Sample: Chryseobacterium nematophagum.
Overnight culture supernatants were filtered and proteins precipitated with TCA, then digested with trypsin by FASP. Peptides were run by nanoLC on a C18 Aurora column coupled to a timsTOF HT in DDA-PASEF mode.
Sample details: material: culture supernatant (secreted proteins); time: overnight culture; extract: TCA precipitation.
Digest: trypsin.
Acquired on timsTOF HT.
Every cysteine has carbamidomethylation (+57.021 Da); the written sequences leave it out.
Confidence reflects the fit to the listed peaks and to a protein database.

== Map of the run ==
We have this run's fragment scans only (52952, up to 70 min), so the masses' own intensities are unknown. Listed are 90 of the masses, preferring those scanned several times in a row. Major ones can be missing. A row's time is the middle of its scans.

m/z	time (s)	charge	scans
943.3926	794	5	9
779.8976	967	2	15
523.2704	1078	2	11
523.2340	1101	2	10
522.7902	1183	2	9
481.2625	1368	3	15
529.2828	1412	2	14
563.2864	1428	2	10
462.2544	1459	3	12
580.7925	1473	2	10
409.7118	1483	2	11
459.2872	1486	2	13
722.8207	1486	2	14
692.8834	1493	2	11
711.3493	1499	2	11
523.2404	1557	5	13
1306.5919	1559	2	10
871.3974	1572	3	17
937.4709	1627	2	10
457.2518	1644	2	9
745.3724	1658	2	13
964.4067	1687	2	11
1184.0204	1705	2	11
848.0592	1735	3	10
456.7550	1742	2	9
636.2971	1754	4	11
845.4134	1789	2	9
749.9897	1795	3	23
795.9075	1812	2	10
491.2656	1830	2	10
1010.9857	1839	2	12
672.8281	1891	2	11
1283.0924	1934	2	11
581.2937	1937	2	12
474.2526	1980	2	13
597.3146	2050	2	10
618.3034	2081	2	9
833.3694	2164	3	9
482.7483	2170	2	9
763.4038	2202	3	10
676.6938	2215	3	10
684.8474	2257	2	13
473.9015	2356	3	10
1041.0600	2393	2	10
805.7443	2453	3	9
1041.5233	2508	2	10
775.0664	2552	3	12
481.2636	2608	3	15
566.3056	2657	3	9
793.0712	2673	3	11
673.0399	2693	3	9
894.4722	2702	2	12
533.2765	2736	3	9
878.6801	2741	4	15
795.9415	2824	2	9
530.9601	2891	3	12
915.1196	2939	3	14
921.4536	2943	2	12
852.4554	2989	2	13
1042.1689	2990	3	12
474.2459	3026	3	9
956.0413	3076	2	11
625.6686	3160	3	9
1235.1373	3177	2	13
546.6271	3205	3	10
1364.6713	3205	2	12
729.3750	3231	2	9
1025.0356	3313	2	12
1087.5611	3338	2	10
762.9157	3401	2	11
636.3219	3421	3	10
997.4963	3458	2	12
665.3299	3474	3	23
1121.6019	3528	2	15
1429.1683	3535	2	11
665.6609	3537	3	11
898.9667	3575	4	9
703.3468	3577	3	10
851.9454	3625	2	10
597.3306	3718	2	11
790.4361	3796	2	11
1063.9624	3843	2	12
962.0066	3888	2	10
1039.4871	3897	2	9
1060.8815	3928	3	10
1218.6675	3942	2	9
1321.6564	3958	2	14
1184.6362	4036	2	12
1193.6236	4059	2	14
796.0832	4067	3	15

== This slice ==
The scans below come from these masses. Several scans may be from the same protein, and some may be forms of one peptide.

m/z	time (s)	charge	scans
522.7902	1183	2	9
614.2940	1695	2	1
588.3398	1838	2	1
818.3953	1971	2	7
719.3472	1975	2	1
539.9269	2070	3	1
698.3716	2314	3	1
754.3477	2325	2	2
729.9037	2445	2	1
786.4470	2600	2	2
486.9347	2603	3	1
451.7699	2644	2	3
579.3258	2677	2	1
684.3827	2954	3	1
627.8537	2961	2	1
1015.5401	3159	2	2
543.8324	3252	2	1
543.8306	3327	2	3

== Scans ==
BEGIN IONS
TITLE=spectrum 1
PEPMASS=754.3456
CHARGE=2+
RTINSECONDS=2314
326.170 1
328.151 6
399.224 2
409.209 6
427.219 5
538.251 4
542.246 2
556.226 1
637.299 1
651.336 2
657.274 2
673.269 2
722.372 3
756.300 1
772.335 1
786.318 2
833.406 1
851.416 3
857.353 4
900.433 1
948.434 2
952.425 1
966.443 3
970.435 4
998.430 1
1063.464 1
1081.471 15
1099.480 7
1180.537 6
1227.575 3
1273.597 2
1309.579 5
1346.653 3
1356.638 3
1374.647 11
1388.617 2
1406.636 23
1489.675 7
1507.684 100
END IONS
What it could be:
1. TPEVDDEALEKFD: 99%
From: Beta-lactoglobulin (LGB, P02754, Bos taurus), a common contaminant
Explained peaks: 1507.684 parent; 1406.636 y12; 1081.471 y9; 1374.647 b12; 1099.480 b10; 328.151 b3; 1180.537 y10; 409.209 y3; 427.219 b4; 1309.579 y11; 857.353 b8; 538.251 y4; 970.435 b9; 1356.638 b12-H2O; 1346.653 a12; 1227.575 b11; 722.372 y6; 851.416 y7; 966.443 y8; 657.274 b6; 651.336 y5; 399.224 a4; 948.434 y8-H2O; 786.318 b7; 542.246 b5; 1388.617 y12-H2O; 952.425 b9-H2O; 326.170 int PEV; 556.226 int PEVDD; 1063.464 y9-H2O; 833.406 y7-H2O

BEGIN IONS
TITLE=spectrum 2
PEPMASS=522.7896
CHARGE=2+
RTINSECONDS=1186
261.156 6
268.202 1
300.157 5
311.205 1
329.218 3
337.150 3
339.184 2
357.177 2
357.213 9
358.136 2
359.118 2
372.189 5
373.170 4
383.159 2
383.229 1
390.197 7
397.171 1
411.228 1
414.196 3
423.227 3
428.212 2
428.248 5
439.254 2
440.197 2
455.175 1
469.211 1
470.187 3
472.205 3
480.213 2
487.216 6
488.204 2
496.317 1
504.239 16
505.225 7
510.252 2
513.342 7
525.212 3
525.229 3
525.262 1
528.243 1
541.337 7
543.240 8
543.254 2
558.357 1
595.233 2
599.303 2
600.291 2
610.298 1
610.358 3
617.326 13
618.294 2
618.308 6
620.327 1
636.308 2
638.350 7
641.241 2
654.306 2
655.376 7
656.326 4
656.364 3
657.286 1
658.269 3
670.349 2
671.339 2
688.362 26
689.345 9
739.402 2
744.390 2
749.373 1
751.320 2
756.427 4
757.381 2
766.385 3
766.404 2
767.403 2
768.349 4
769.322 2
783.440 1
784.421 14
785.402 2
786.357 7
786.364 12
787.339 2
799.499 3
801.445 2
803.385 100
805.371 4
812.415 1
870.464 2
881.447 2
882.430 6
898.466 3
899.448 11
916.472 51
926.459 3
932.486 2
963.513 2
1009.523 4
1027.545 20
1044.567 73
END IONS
What it could be:
1. KIDALNENK: 99%
From: Beta-lactoglobulin (LGB, P02754, Bos taurus), a common contaminant
Explained peaks: 803.385 y7; 1044.567 parent; 916.472 y8; 688.362 y6; 504.239 y4; 784.421 b7; 617.326 y5; 786.364 y7-NH3; 899.448 y8-NH3; 357.213 b3; 655.376 b6; 390.197 y3; 541.337 b5; 638.350 b6-NH3; 513.342 a5; 261.156 y2; 487.216 y4-NH3; 428.248 b4; 372.189 y3-H2O; 300.157 y5-H2O²⁺; 756.427 a7; 373.170 y3-NH3; 414.196 int DALN; 898.466 b8; 329.218 a3; 600.291 y5-NH3; 358.136 int NEN; 671.339 y6-NH3; 428.212 int ALNE; 766.404 b7-H2O; 357.177 int LNE; 870.464 a8; 670.349 y6-H2O; 411.228 b4-NH3

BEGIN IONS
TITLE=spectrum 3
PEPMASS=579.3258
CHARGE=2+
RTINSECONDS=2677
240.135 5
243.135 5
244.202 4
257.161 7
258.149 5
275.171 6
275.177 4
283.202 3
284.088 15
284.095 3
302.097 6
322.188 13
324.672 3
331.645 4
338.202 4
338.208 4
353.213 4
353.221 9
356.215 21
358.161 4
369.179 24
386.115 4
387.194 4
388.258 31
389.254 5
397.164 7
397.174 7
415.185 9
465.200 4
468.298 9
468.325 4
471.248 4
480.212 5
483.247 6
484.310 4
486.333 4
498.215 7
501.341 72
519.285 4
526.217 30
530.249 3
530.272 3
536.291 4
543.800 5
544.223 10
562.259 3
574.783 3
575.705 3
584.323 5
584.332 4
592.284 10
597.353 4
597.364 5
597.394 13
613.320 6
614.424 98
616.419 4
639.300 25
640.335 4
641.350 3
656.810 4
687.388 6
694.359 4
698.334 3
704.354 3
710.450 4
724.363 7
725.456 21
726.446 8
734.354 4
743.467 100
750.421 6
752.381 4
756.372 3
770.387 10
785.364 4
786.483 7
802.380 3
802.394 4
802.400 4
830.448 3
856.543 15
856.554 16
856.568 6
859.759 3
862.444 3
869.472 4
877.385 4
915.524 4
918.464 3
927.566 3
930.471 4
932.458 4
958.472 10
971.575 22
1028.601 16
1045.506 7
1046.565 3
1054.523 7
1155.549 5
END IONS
What it could be:
1. EGDLEILLQK: 99%
From: Beta-lactoglobulin (LGB, P02754, Bos taurus), a common contaminant
Explained peaks: 743.467 y6; 614.424 y5; 501.341 y4; 388.258 y3; 526.217 b5-H2O; 639.300 b6-H2O; 971.575 y8; 725.456 y6-H2O; 1028.601 y9; 856.554 y7; 284.088 b3-H2O; 597.394 y5-NH3; 544.223 b5; 770.387 b7; 415.185 b4; 726.446 y6-NH3; 397.174 b4-H2O; 257.161 y2-H2O; 275.171 y2; 302.097 b3; 258.149 y2-NH3; 243.135 int LE; 484.310 y4-NH3; 358.161 int DLE; 471.248 int DLEI; 752.381 b7-H2O

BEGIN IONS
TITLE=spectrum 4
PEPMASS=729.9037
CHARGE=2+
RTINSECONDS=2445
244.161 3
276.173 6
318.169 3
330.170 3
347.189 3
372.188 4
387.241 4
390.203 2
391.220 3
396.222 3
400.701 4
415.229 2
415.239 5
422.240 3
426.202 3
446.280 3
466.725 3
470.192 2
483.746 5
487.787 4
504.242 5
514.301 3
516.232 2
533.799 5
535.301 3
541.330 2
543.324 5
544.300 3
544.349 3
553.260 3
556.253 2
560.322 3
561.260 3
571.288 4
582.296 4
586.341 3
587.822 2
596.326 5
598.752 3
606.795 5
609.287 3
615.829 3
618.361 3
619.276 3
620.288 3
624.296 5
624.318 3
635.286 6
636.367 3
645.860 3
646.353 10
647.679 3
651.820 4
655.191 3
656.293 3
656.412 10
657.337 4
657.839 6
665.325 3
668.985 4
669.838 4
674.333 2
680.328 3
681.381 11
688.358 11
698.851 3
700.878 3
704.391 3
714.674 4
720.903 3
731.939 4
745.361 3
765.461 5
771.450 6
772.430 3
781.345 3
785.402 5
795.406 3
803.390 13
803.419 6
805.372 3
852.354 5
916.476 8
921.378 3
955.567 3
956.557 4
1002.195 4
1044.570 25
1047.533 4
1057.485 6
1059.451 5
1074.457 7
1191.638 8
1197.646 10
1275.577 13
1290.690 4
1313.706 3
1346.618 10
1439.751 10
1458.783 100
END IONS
Against scan 2, this peptide measures about 414.23 Da heavier. Shared peaks include that scan's y3, y4, y6, y7 and y8. Shifted by that mass: that scan's b3 to 771.450 (b7 here), b5 to 955.567 (b9 here).
What it could be:
1. PAVFKIDALNENK: 99%
From: Beta-lactoglobulin (LGB, P02754, Bos taurus), a common contaminant
Explained peaks: 1044.570 y9; 803.390 y7; 688.358 y6; 681.381 y12²⁺; 656.412 b6; 916.476 y8; 1191.638 y10; 771.450 b7; 543.324 b5; 504.242 y4; 596.326 y10²⁺; 1290.690 y11; 372.188 y3-H2O; 387.241 a4; 645.860 y11²⁺; 720.903 parent-H2O²⁺; 955.567 b9; 535.301 b10²⁺; 446.280 int AVFK; 390.203 y3; 415.229 b4

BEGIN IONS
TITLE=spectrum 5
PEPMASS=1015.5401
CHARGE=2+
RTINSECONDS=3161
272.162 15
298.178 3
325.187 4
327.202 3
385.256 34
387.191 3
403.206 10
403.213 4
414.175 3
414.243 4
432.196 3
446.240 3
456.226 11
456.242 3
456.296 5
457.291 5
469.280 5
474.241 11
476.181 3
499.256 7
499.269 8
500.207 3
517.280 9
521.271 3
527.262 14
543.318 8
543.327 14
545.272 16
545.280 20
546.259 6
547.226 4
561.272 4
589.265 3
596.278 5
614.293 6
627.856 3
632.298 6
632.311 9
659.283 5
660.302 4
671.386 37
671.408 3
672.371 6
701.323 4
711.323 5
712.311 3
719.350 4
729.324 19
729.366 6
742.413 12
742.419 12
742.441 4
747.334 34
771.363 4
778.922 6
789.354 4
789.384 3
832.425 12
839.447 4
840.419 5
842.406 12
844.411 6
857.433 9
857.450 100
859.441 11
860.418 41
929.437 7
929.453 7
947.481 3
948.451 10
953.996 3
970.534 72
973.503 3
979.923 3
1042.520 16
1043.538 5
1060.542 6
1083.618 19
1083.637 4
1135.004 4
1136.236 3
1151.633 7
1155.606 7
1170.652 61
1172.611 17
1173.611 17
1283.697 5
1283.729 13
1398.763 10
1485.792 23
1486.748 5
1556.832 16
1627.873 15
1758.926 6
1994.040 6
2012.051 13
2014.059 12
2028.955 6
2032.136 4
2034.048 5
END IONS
What it could be:
1. SLAMAASDISLLDAQSAPLR: 99%
From: Beta-lactoglobulin (LGB, P02754, Bos taurus), a common contaminant
Explained peaks: 857.450 y8; 970.534 y9; 1170.652 y11; 860.418 b9; 671.386 y6; 747.334 b8; 385.256 y3; 1485.792 y14; 729.324 b8-H2O; 1083.618 y10; 1173.611 b12; 1556.832 y15; 1042.520 b11-H2O; 545.272 b6; 1627.873 y16; 272.162 b3; 527.262 b6-H2O; 543.327 y5; 1283.729 y12; 832.425 a9; 842.406 b9-H2O; 742.419 y7; 474.241 b5; 456.226 b5-H2O; 1398.763 y13; 403.206 b4; 517.280 a6; 632.311 b7; 1155.606 b12-H2O; 929.437 b10-H2O; 1060.542 b11; 778.922 y15²⁺; 1758.926 y17; 614.293 b7-H2O; 840.419 y8-NH3; 456.296 y4; 839.447 y8-H2O; 387.191 int ASDI

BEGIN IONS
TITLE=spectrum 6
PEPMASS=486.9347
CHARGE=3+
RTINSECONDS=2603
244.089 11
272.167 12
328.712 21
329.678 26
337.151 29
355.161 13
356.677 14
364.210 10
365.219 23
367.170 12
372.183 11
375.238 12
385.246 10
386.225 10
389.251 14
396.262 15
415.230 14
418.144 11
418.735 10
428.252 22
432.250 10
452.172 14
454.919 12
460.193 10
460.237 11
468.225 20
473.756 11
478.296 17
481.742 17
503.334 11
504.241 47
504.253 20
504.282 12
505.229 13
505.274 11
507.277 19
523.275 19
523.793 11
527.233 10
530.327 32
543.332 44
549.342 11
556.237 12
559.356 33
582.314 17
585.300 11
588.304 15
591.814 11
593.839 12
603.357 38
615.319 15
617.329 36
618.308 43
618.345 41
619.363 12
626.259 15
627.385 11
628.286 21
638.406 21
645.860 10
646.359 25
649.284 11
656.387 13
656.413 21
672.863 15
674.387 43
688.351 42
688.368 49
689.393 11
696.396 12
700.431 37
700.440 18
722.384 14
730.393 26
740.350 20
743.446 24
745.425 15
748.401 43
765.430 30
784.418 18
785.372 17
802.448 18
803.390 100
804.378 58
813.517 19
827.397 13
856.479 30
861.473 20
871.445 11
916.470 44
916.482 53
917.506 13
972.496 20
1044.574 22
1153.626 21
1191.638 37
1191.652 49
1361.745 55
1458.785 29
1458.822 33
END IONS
The same neutral mass as scan 4, at another charge, but 3 min later. Shared peaks include that scan's b6, y4, y6, y7, y8, y9, y10 and y11²⁺.
What it could be:
1. PAVFKIDALNENK: 99%
From: Beta-lactoglobulin (LGB, P02754, Bos taurus), a common contaminant
Explained peaks: 803.390 y7; 1361.745 y12; 688.368 y6; 504.241 y4; 543.332 b5; 916.470 y8; 1191.638 y10; 617.329 y5; 1044.574 y9; 428.252 int KIDA; 328.712 b6²⁺; 656.413 b6; 638.406 b6-H2O; 785.372 y7-H2O; 672.863 y12-NH3²⁺; 415.230 b4; 272.167 b5²⁺; 375.238 int VFK; 504.282 int FKID; 372.183 y3-H2O; 645.860 y11²⁺; 386.225 b7²⁺

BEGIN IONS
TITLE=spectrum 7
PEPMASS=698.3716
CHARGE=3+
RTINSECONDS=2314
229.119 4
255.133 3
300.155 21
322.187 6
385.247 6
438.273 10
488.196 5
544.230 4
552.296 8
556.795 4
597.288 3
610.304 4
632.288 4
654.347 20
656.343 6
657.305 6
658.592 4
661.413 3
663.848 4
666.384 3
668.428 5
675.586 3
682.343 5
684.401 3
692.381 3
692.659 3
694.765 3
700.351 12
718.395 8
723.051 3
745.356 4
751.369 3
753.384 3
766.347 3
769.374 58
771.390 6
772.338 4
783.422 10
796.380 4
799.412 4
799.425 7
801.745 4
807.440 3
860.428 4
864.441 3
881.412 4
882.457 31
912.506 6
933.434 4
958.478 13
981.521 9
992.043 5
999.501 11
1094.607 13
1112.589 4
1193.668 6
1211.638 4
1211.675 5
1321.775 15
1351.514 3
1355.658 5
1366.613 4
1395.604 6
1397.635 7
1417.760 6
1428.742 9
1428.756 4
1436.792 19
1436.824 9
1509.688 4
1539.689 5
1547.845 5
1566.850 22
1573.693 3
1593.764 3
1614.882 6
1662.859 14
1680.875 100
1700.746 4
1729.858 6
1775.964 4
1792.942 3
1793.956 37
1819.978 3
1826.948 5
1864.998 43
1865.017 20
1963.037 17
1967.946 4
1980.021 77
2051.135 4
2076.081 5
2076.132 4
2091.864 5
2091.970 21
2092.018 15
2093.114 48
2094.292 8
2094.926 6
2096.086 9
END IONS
What it could be:
1. IDALN(+0.98)EN(+0.98)KVLVLDTDYKK: 98%
From: Beta-lactoglobulin (LGB, P02754, Bos taurus), a common contaminant
Explained peaks: 1680.875 y14; 1980.021 y17; 769.374 y6; 2093.114 parent; 1864.998 y16; 1793.956 y15; 882.457 y7; 300.155 b3; 654.347 y5; 1436.792 y12; 1321.775 y11; 1662.859 y14-H2O; 1094.607 y9; 999.501 b9; 783.422 y13²⁺; 438.273 y3; 981.521 y8; 1193.668 y10; 657.305 b6; 488.196 int N(+0.98)EN(+0.98)K; 1547.845 y13-H2O; 1775.964 y15-H2O; 556.795 b10²⁺; 229.119 b2; 1211.638 b11; 772.338 b7; 1112.589 b10; 751.369 y6-H2O; 864.441 y7-H2O

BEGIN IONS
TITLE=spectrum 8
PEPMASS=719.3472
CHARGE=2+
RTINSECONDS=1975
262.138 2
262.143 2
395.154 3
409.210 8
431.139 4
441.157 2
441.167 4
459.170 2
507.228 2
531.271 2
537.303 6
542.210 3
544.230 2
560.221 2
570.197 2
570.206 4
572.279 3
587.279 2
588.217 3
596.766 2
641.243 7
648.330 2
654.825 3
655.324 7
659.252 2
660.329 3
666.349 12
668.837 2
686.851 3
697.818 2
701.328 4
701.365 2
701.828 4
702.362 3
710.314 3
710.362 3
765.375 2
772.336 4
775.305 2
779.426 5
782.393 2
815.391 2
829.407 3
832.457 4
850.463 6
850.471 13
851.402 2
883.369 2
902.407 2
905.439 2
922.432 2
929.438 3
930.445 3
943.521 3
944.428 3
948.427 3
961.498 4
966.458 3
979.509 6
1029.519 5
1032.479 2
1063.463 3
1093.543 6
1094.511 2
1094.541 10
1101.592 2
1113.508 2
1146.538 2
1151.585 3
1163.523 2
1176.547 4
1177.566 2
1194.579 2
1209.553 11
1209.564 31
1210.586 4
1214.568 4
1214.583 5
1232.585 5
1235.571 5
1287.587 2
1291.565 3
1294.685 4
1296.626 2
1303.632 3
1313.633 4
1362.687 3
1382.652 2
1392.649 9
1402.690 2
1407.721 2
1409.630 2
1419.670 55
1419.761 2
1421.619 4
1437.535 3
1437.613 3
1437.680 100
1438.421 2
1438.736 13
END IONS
What it could be:
1. EVDDEALEKFDK: 99%
From: Beta-lactoglobulin (LGB, P02754, Bos taurus), a common contaminant
Explained peaks: 1437.680 parent; 1209.564 y10; 850.471 y7; 666.349 y5; 1094.541 y9; 409.210 y3; 641.243 b6-H2O; 979.509 y8; 537.303 y4; 779.426 y6; 570.206 b5-H2O; 1176.547 b10; 431.139 int DDEA; 772.336 b7; 961.498 y8-H2O; 832.457 y7-H2O; 588.217 b5; 654.825 y11²⁺; 1291.565 b11; 659.252 b6; 648.330 y5-H2O; 560.221 a5; 262.138 y2; 459.170 b4; 441.157 b4-H2O; 596.766 y10-NH3²⁺; 883.369 b8-H2O

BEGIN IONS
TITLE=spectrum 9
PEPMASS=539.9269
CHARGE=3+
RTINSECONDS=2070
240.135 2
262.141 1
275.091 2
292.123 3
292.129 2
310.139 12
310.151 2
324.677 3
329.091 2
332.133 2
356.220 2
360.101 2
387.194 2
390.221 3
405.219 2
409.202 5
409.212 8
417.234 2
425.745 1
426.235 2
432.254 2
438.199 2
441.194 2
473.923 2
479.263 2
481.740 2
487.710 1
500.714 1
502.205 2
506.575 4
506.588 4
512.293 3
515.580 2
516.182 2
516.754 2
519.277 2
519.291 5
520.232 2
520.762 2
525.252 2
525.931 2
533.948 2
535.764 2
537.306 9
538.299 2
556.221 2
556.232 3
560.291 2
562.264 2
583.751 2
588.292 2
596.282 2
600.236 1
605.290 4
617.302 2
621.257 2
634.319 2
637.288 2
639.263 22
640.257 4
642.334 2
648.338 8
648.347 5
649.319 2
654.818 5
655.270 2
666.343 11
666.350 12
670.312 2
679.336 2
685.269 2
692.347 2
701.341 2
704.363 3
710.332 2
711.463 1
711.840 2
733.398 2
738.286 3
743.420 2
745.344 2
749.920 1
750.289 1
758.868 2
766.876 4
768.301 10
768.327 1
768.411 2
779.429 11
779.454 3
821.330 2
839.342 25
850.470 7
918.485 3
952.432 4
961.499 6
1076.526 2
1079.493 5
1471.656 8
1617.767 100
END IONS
Against scan 8, the neutral mass is about 180.08 Da heavier. Shared peaks include that scan's y2, y4, y5, y6, y7 and y11²⁺. Moved by the same mass: scan 8's b4 to 639.263 (b6 here), b5 to 768.301 (b7 here), b6 to 839.342 (b8 here), b7 to 952.432 (b9 here), b11 to 1471.656 (b13 here).
What it could be:
1. TPE(-18.01)VDDEALEKFDK: 80%
2. T(-18.01)PEVDDEALEKFDK: 5%
From: Beta-lactoglobulin (LGB, P02754, Bos taurus), a common contaminant
Explained peaks under the best match: 1617.767 parent; 839.342 b8; 639.263 b6; 310.139 b3; 779.429 y6; 666.343 y5; 768.301 b7; 537.306 y4; 409.212 b4; 1471.656 b13; 648.338 y5-H2O; 850.470 y7; 961.499 y8-H2O; 519.291 y4-H2O; 654.818 y11²⁺; 605.290 b11²⁺; 952.432 b9; 390.221 y6²⁺; 324.677 y5-H2O²⁺; 758.868 y13²⁺; 710.332 y12²⁺; 292.129 b3-H2O; 821.330 b8-H2O; 1076.526 y9-H2O; 596.282 b11-H2O²⁺; 481.740 y8-NH3²⁺; 701.341 y12-H2O²⁺; 670.312 b12-NH3²⁺; 621.257 b6-H2O; 649.319 y5-NH3; 262.141 y2; 425.745 y7²⁺; 750.289 b7-H2O

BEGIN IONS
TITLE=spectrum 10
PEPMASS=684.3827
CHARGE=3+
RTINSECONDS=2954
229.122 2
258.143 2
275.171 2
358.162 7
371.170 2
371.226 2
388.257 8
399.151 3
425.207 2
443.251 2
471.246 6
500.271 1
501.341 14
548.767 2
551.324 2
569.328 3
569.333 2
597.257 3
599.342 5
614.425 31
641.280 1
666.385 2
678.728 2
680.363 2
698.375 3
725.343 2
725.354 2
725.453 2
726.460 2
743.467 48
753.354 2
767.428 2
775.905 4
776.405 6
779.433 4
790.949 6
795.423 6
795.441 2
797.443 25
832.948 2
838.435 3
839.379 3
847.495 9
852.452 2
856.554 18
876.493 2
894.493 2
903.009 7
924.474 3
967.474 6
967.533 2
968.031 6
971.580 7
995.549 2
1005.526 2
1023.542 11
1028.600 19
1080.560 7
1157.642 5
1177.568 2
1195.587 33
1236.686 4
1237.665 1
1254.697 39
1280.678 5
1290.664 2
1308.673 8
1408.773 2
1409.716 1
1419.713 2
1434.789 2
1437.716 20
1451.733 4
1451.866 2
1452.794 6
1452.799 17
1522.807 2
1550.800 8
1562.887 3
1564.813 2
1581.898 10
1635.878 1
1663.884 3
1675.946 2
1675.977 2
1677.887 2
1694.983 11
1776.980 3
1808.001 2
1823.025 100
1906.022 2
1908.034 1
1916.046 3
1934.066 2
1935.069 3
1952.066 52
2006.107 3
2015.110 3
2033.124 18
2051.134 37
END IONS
Relative to scan 3, the neutral mass is about 893.49 Da heavier. Shared peaks include scan 3's y2, y3, y4, y5, y6, y7, y8 and y9. Shifted by that mass: that scan's b3 to 1195.587 (b11 here), b4 to 1308.673 (b12 here), b5 to 1437.716 (b13 here), b7 to 1663.884 (b15 here).
What it could be:
1. VEELKPTPEGDLEILLQK: 99%
From: Beta-lactoglobulin (LGB, P02754, Bos taurus), a common contaminant
Explained peaks: 1823.025 y16; 1952.066 y17; 743.467 y6; 1254.697 y11; 2051.134 parent; 1195.587 b11; 614.425 y5; 797.443 b7; 1437.716 b13; 1028.600 y9; 856.554 y7; 501.341 y4; 1023.542 b9; 847.495 y15²⁺; 388.257 y3; 1550.800 b14; 1308.673 b12; 358.162 b3; 1080.560 b10; 971.580 y8; 903.009 y16-H2O²⁺; 790.949 y14²⁺; 471.246 b4; 1452.794 y13; 776.405 b14²⁺ M+1; 968.031 y17-NH3²⁺; 1280.678 a12; 1157.642 y10; 599.342 b5; 1236.686 y11-H2O; 775.905 b14²⁺; 779.433 b7-H2O; 1776.980 b16; 1562.887 y14-H2O; 1935.069 y17-H2O M+1; 597.257 int PTPEGD; 1663.884 b15; 399.151 int PEGD; 1419.713 b13-H2O; 229.122 b2; 995.549 a9; 876.493 b8-H2O; 1675.977 y15-H2O; 967.533 y17-H2O²⁺; 1934.066 y17-H2O; 258.143 y2-NH3; 1522.807 a14; 425.207 int PTPE; 1290.664 b12-H2O; 1434.789 y13-H2O; 894.493 b8; 725.453 y6-H2O; 371.226 y3-NH3; 1005.526 b9-H2O; 275.171 y2; 443.251 a4; 1177.568 b11-H2O; 1237.665 y11-NH3; 641.280 int PEGDLE; 500.271 int EELK; 1409.716 a13

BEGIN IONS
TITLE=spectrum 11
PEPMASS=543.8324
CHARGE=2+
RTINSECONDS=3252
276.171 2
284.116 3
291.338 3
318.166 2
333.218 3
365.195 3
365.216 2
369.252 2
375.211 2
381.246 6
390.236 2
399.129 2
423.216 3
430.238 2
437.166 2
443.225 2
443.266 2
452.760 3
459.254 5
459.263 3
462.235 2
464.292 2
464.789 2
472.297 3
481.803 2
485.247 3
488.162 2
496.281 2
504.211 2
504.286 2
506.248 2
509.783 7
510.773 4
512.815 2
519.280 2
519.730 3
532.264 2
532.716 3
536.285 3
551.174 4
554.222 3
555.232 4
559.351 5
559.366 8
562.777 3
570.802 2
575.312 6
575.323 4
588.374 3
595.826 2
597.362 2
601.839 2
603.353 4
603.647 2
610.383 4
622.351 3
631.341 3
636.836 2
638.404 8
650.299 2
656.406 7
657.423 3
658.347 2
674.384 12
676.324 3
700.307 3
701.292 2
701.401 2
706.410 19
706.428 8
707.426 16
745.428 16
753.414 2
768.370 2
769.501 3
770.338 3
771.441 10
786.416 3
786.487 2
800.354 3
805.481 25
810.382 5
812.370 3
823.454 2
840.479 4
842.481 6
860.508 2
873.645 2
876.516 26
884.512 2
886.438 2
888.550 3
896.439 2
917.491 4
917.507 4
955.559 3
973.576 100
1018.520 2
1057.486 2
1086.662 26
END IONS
What it could be:
1. IPAVFKIDAL: 99%
From: Beta-lactoglobulin (LGB, P02754, Bos taurus), a common contaminant
Explained peaks: 973.576 y9; 876.516 y8; 805.481 y7; 706.410 y6; 638.404 b6-H2O; 656.406 b6; 381.246 b4; 559.351 y5; 769.501 b7; 955.559 b9; 884.512 b8; 318.166 y3

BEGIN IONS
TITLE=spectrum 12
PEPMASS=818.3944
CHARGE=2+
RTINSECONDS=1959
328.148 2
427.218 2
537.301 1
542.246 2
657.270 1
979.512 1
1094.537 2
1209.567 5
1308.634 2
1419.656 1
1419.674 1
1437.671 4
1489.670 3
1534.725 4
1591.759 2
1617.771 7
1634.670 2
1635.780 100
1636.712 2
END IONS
Compared with scan 1, the neutral mass is about 128.10 Da heavier. The peaks in common include scan 1's b3, b4, b5 and b6. Shifted by that mass: scan 1's y3 to 537.301 (y4 here), y7 to 979.512 (y8 here), y8 to 1094.537 (y9 here), y9 to 1209.567 (y10 here), y10 to 1308.634 (y11 here).
What it could be:
1. TPEVDDEALEKFDK: 99%
From: Beta-lactoglobulin (LGB, P02754, Bos taurus), a common contaminant
Explained peaks: 1635.780 parent; 1209.567 y10; 1534.725 y13; 1437.671 y12; 1489.670 b13; 1308.634 y11; 427.218 b4; 1094.537 y9; 542.246 b5; 328.148 b3; 537.301 y4; 1419.656 y12-H2O; 657.270 b6; 979.512 y8

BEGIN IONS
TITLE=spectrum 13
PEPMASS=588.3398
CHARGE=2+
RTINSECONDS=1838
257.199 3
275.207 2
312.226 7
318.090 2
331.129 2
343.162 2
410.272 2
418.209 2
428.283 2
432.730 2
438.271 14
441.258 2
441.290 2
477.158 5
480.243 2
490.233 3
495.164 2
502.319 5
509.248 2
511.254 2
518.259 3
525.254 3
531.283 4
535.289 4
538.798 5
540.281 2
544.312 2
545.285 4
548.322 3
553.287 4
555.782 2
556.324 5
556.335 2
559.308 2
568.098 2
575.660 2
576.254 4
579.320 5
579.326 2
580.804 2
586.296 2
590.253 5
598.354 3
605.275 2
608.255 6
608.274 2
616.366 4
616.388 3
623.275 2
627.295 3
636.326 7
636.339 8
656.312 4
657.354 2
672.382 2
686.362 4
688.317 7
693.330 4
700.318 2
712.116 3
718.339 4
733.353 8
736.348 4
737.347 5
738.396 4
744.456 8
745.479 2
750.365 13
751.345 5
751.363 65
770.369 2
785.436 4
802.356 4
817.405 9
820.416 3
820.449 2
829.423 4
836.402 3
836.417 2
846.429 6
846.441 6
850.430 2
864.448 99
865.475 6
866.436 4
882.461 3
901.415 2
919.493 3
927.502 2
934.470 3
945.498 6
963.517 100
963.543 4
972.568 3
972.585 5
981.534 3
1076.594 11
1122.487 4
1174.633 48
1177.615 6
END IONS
What it could be:
1. VLVLDTD(-18.01)YKK: 65%
2. VLVLDT(-18.01)DYKK: 20%
From: Beta-lactoglobulin (LGB, P02754, Bos taurus), a common contaminant
Explained peaks under the best match: 963.517 y8; 864.448 y7; 751.363 y6; 438.271 y3; 1076.594 y9; 733.353 y6-H2O; 636.339 y5; 312.226 b3; 846.441 y7-H2O; 945.498 y8-H2O; 538.798 y9²⁺; 535.289 y4; 738.396 b7; 257.199 y2-H2O; 490.233 int TD(-18.01)YK; 518.259 y4-NH3; 275.207 y2; 432.730 y7²⁺; 579.326 parent-H2O²⁺

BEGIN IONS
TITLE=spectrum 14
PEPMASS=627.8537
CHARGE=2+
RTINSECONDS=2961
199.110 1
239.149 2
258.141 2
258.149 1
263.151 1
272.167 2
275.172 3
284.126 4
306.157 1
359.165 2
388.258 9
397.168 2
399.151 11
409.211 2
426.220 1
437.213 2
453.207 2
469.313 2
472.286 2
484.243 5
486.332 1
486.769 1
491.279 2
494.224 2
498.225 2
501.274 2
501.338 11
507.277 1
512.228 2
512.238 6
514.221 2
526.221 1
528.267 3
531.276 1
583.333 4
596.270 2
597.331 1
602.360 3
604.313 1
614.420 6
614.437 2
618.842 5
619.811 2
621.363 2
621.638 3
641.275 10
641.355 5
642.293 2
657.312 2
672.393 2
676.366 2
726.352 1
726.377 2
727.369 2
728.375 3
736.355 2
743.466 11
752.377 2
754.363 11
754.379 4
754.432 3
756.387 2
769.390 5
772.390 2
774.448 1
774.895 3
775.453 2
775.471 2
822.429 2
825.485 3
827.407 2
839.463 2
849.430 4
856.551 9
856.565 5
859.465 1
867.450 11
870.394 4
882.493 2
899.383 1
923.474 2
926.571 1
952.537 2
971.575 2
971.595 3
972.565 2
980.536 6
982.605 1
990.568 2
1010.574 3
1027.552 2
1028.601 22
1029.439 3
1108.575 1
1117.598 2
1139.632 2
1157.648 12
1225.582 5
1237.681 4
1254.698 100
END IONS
Against scan 3, this peptide measures about 97.06 Da heavier. Recurring here: scan 3's y2, y3, y4, y5, y6, y7, y8 and y9. Moved by the same mass: that scan's b3 to 399.151 (b4 here), b4 to 512.238 (b5 here), b5 to 641.275 (b6 here), b7 to 867.450 (b8 here).
What it could be:
1. PEGDLEILLQK: 99%
From: Beta-lactoglobulin (LGB, P02754, Bos taurus), a common contaminant
Explained peaks: 1254.698 parent; 1028.601 y9; 1157.648 y10; 754.363 b7; 743.466 y6; 399.151 b4; 501.338 y4; 867.450 b8; 641.275 b6; 388.258 y3; 856.551 y7; 980.536 b9; 512.238 b5; 614.420 y5; 484.243 a5; 618.842 parent-H2O²⁺; 849.430 b8-H2O; 284.126 b3; 275.172 y2; 1010.574 y9-H2O; 971.575 y8; 1139.632 y10-H2O; 258.141 y2-NH3; 736.355 b7-H2O; 494.224 b5-H2O; 952.537 a9; 199.110 a2; 1108.575 b10

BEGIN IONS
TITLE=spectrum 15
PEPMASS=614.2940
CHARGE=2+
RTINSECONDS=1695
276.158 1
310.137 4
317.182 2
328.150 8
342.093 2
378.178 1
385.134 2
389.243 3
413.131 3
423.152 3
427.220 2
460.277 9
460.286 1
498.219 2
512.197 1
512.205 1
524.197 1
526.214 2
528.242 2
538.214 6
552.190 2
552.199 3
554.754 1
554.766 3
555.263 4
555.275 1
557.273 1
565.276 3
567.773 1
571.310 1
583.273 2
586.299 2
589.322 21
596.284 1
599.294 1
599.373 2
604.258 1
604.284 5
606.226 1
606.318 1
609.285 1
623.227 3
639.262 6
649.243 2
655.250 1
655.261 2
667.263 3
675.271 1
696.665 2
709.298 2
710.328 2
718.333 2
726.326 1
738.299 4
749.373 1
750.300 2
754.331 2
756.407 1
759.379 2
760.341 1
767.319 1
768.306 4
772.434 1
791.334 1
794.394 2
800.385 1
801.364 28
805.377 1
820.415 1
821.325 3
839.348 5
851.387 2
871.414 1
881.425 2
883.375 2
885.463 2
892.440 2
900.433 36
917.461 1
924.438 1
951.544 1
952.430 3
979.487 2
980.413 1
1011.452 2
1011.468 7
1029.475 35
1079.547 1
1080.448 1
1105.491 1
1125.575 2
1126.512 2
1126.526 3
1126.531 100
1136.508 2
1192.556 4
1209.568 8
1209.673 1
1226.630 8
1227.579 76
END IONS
What it could be:
1. TPEVD(-18.01)DEALEK: 45%
2. TPEVDD(-18.01)EALEK: 45%
From: Beta-lactoglobulin (LGB, P02754, Bos taurus), a common contaminant
Explained peaks under the best match: 1227.579 parent; 900.433 y8; 1029.475 y9; 801.364 y7; 589.322 y5; 460.277 y4; 328.150 b3; 1011.468 y9-H2O; 639.262 b6; 538.214 int PEVD(-18.01)D; 839.348 b8; 310.137 b3-H2O; 555.263 y10-H2O²⁺ M+1; 768.306 b7; 389.243 y3; 413.131 int D(-18.01)DEA; 1126.526 y10; 952.430 b9; 554.766 y10-H2O²⁺; 821.325 b8-H2O; 427.220 b4; 342.093 int D(-18.01)DE; 750.300 b7-H2O; 276.158 y2; 924.438 a9; 571.310 y5-H2O

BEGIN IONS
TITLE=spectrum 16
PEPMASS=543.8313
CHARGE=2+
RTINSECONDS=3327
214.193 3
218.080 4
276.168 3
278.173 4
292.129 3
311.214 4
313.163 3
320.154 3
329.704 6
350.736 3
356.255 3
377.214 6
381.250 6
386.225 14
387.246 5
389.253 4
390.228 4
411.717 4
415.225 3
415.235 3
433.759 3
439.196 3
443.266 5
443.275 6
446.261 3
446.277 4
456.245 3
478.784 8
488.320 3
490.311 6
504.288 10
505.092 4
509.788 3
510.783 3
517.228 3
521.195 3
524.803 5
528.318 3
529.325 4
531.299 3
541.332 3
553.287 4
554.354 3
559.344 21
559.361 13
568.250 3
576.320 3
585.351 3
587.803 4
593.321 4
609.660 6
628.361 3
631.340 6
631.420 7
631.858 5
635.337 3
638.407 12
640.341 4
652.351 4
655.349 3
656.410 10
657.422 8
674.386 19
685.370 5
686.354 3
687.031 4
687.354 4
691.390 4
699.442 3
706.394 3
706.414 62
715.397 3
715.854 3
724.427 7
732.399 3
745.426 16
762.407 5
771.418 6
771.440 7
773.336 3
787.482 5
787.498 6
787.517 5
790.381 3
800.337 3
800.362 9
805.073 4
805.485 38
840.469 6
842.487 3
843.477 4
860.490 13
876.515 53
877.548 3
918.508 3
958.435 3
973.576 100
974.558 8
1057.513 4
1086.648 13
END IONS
The same precursor as scan 11. Recurring here: that scan's b4, b6, y5, y6, y7, y8 and y9.
What it could be:
1. IPAVFKIDAL: 99%
From: Beta-lactoglobulin (LGB, P02754, Bos taurus), a common contaminant
Explained peaks: 973.576 y9; 706.414 y6; 876.515 y8; 805.485 y7; 559.344 y5; 638.407 b6-H2O; 656.410 b6; 478.784 y9-NH3²⁺; 381.250 b4; 787.482 y7-H2O; 446.277 int AVFK; 389.253 int FKI; 415.235 int PAVF; 488.320 int VFKI; 541.332 y5-H2O; 433.759 b8-H2O²⁺; 528.318 b5

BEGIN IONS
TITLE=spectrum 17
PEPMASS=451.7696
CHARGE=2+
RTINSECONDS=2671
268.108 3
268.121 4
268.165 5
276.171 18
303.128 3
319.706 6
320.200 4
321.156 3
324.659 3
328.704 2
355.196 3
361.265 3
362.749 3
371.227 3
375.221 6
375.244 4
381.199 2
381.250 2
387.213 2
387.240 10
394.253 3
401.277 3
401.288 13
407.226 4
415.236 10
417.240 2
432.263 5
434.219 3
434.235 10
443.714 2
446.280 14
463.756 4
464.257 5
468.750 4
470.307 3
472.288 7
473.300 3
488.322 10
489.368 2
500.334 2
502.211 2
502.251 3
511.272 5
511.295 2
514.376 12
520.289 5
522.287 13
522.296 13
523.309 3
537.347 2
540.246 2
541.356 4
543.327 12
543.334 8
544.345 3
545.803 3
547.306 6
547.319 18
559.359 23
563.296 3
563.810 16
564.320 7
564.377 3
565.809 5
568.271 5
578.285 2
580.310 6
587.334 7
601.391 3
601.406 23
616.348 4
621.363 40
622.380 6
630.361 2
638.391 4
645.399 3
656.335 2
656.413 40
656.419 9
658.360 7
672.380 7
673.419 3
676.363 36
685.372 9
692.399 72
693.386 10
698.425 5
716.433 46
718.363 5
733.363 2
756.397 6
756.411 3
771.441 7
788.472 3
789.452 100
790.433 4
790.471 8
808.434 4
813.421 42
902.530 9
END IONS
Compared with scan 16, this peptide measures about 184.12 Da lighter. Recurring here: scan 16's b4 and b6. Moved by the same mass: scan 16's y5 to 375.221 (y3 here), y6 to 522.296 (y4 here), y7 to 621.363 (y5 here), y8 to 692.399 (y6 here), y9 to 789.452 (y7 here).
What it could be:
1. IPAVFKID: 99%
From: Beta-lactoglobulin (LGB, P02754, Bos taurus), a common contaminant
Explained peaks: 789.452 y7; 692.399 y6; 621.363 y5; 656.413 b6; 446.280 int AVFK; 522.296 y4; 543.327 int PAVFK; 488.322 int VFKI; 415.236 int PAVF; 902.530 parent; 771.441 y7-H2O; 319.706 b6-H2O²⁺; 375.221 y3; 268.165 int PAV; 320.200 b6-NH3²⁺; 328.704 b6²⁺; 381.250 b4

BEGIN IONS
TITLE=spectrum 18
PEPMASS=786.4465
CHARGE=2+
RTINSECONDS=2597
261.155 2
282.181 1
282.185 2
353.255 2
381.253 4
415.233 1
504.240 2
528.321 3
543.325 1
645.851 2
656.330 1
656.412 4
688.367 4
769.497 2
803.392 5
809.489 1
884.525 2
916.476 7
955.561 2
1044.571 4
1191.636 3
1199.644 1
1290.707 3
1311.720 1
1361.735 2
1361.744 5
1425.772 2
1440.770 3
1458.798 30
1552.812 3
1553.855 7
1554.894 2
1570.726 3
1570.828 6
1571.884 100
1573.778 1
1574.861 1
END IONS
Compared with scan 4, the neutral mass is about 113.09 Da heavier. The peaks in common include scan 4's y4, y6, y7, y8, y9, y10, y11 and y11²⁺. Moved by the same mass: scan 4's b4 to 528.321 (b5 here), b5 to 656.412 (b6 here), b6 to 769.497 (b7 here), b7 to 884.525 (b8 here).
What it could be:
1. IPAVFKIDALNENK: 99%
From: Beta-lactoglobulin (LGB, P02754, Bos taurus), a common contaminant
Explained peaks: 1571.884 parent; 1458.798 y13; 916.476 y8; 1361.744 y12; 803.392 y7; 1044.571 y9; 381.253 b4; 656.412 b6; 688.367 y6; 1191.636 y10; 528.321 b5; 1290.707 y11; 1440.770 y13-H2O; 504.240 y4; 769.497 b7; 261.155 y2; 645.851 y11²⁺; 884.525 b8; 1425.772 b13; 353.255 a4; 955.561 b9; 282.181 b3; 415.233 int PAVF; 1311.720 b12

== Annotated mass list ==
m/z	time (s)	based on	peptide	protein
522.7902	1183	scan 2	KIDALNENK	LGB of Bos taurus, a contaminant
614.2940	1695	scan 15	TPEVD(-18.01)DEALEK (site uncertain)	LGB of Bos taurus, a contaminant
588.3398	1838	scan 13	VLVLDTD(-18.01)YKK (site uncertain)	LGB of Bos taurus, a contaminant
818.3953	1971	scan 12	TPEVDDEALEKFDK	LGB of Bos taurus, a contaminant
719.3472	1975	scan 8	EVDDEALEKFDK	LGB of Bos taurus, a contaminant
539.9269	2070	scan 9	TPE(-18.01)VDDEALEKFDK (site uncertain)	LGB of Bos taurus, a contaminant
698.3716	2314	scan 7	IDALN(+0.98)EN(+0.98)KVLVLDTDYKK	LGB of Bos taurus, a contaminant
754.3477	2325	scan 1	TPEVDDEALEKFD	LGB of Bos taurus, a contaminant
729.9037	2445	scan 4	PAVFKIDALNENK	LGB of Bos taurus, a contaminant
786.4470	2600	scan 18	IPAVFKIDALNENK	LGB of Bos taurus, a contaminant
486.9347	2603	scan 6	PAVFKIDALNENK	LGB of Bos taurus, a contaminant
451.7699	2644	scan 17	IPAVFKID	LGB of Bos taurus, a contaminant
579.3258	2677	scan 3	EGDLEILLQK	LGB of Bos taurus, a contaminant
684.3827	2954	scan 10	VEELKPTPEGDLEILLQK	LGB of Bos taurus, a contaminant
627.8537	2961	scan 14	PEGDLEILLQK	LGB of Bos taurus, a contaminant
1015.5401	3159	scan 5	SLAMAASDISLLDAQSAPLR	LGB of Bos taurus, a contaminant
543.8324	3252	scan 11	IPAVFKIDAL	LGB of Bos taurus, a contaminant
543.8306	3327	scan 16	IPAVFKIDAL	LGB of Bos taurus, a contaminant

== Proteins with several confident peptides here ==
- Scans 1, 2, 3, 4, 5, 6, 7, 8, 9, 10, 11, 12, 13, 14, 15, 16, 17 and 18: 15 peptides of Beta-lactoglobulin (LGB, P02754, Bos taurus), a common contaminant. These scans cover residues 37-56, 59-76, 94-117 and 141-154 of its 178 residues.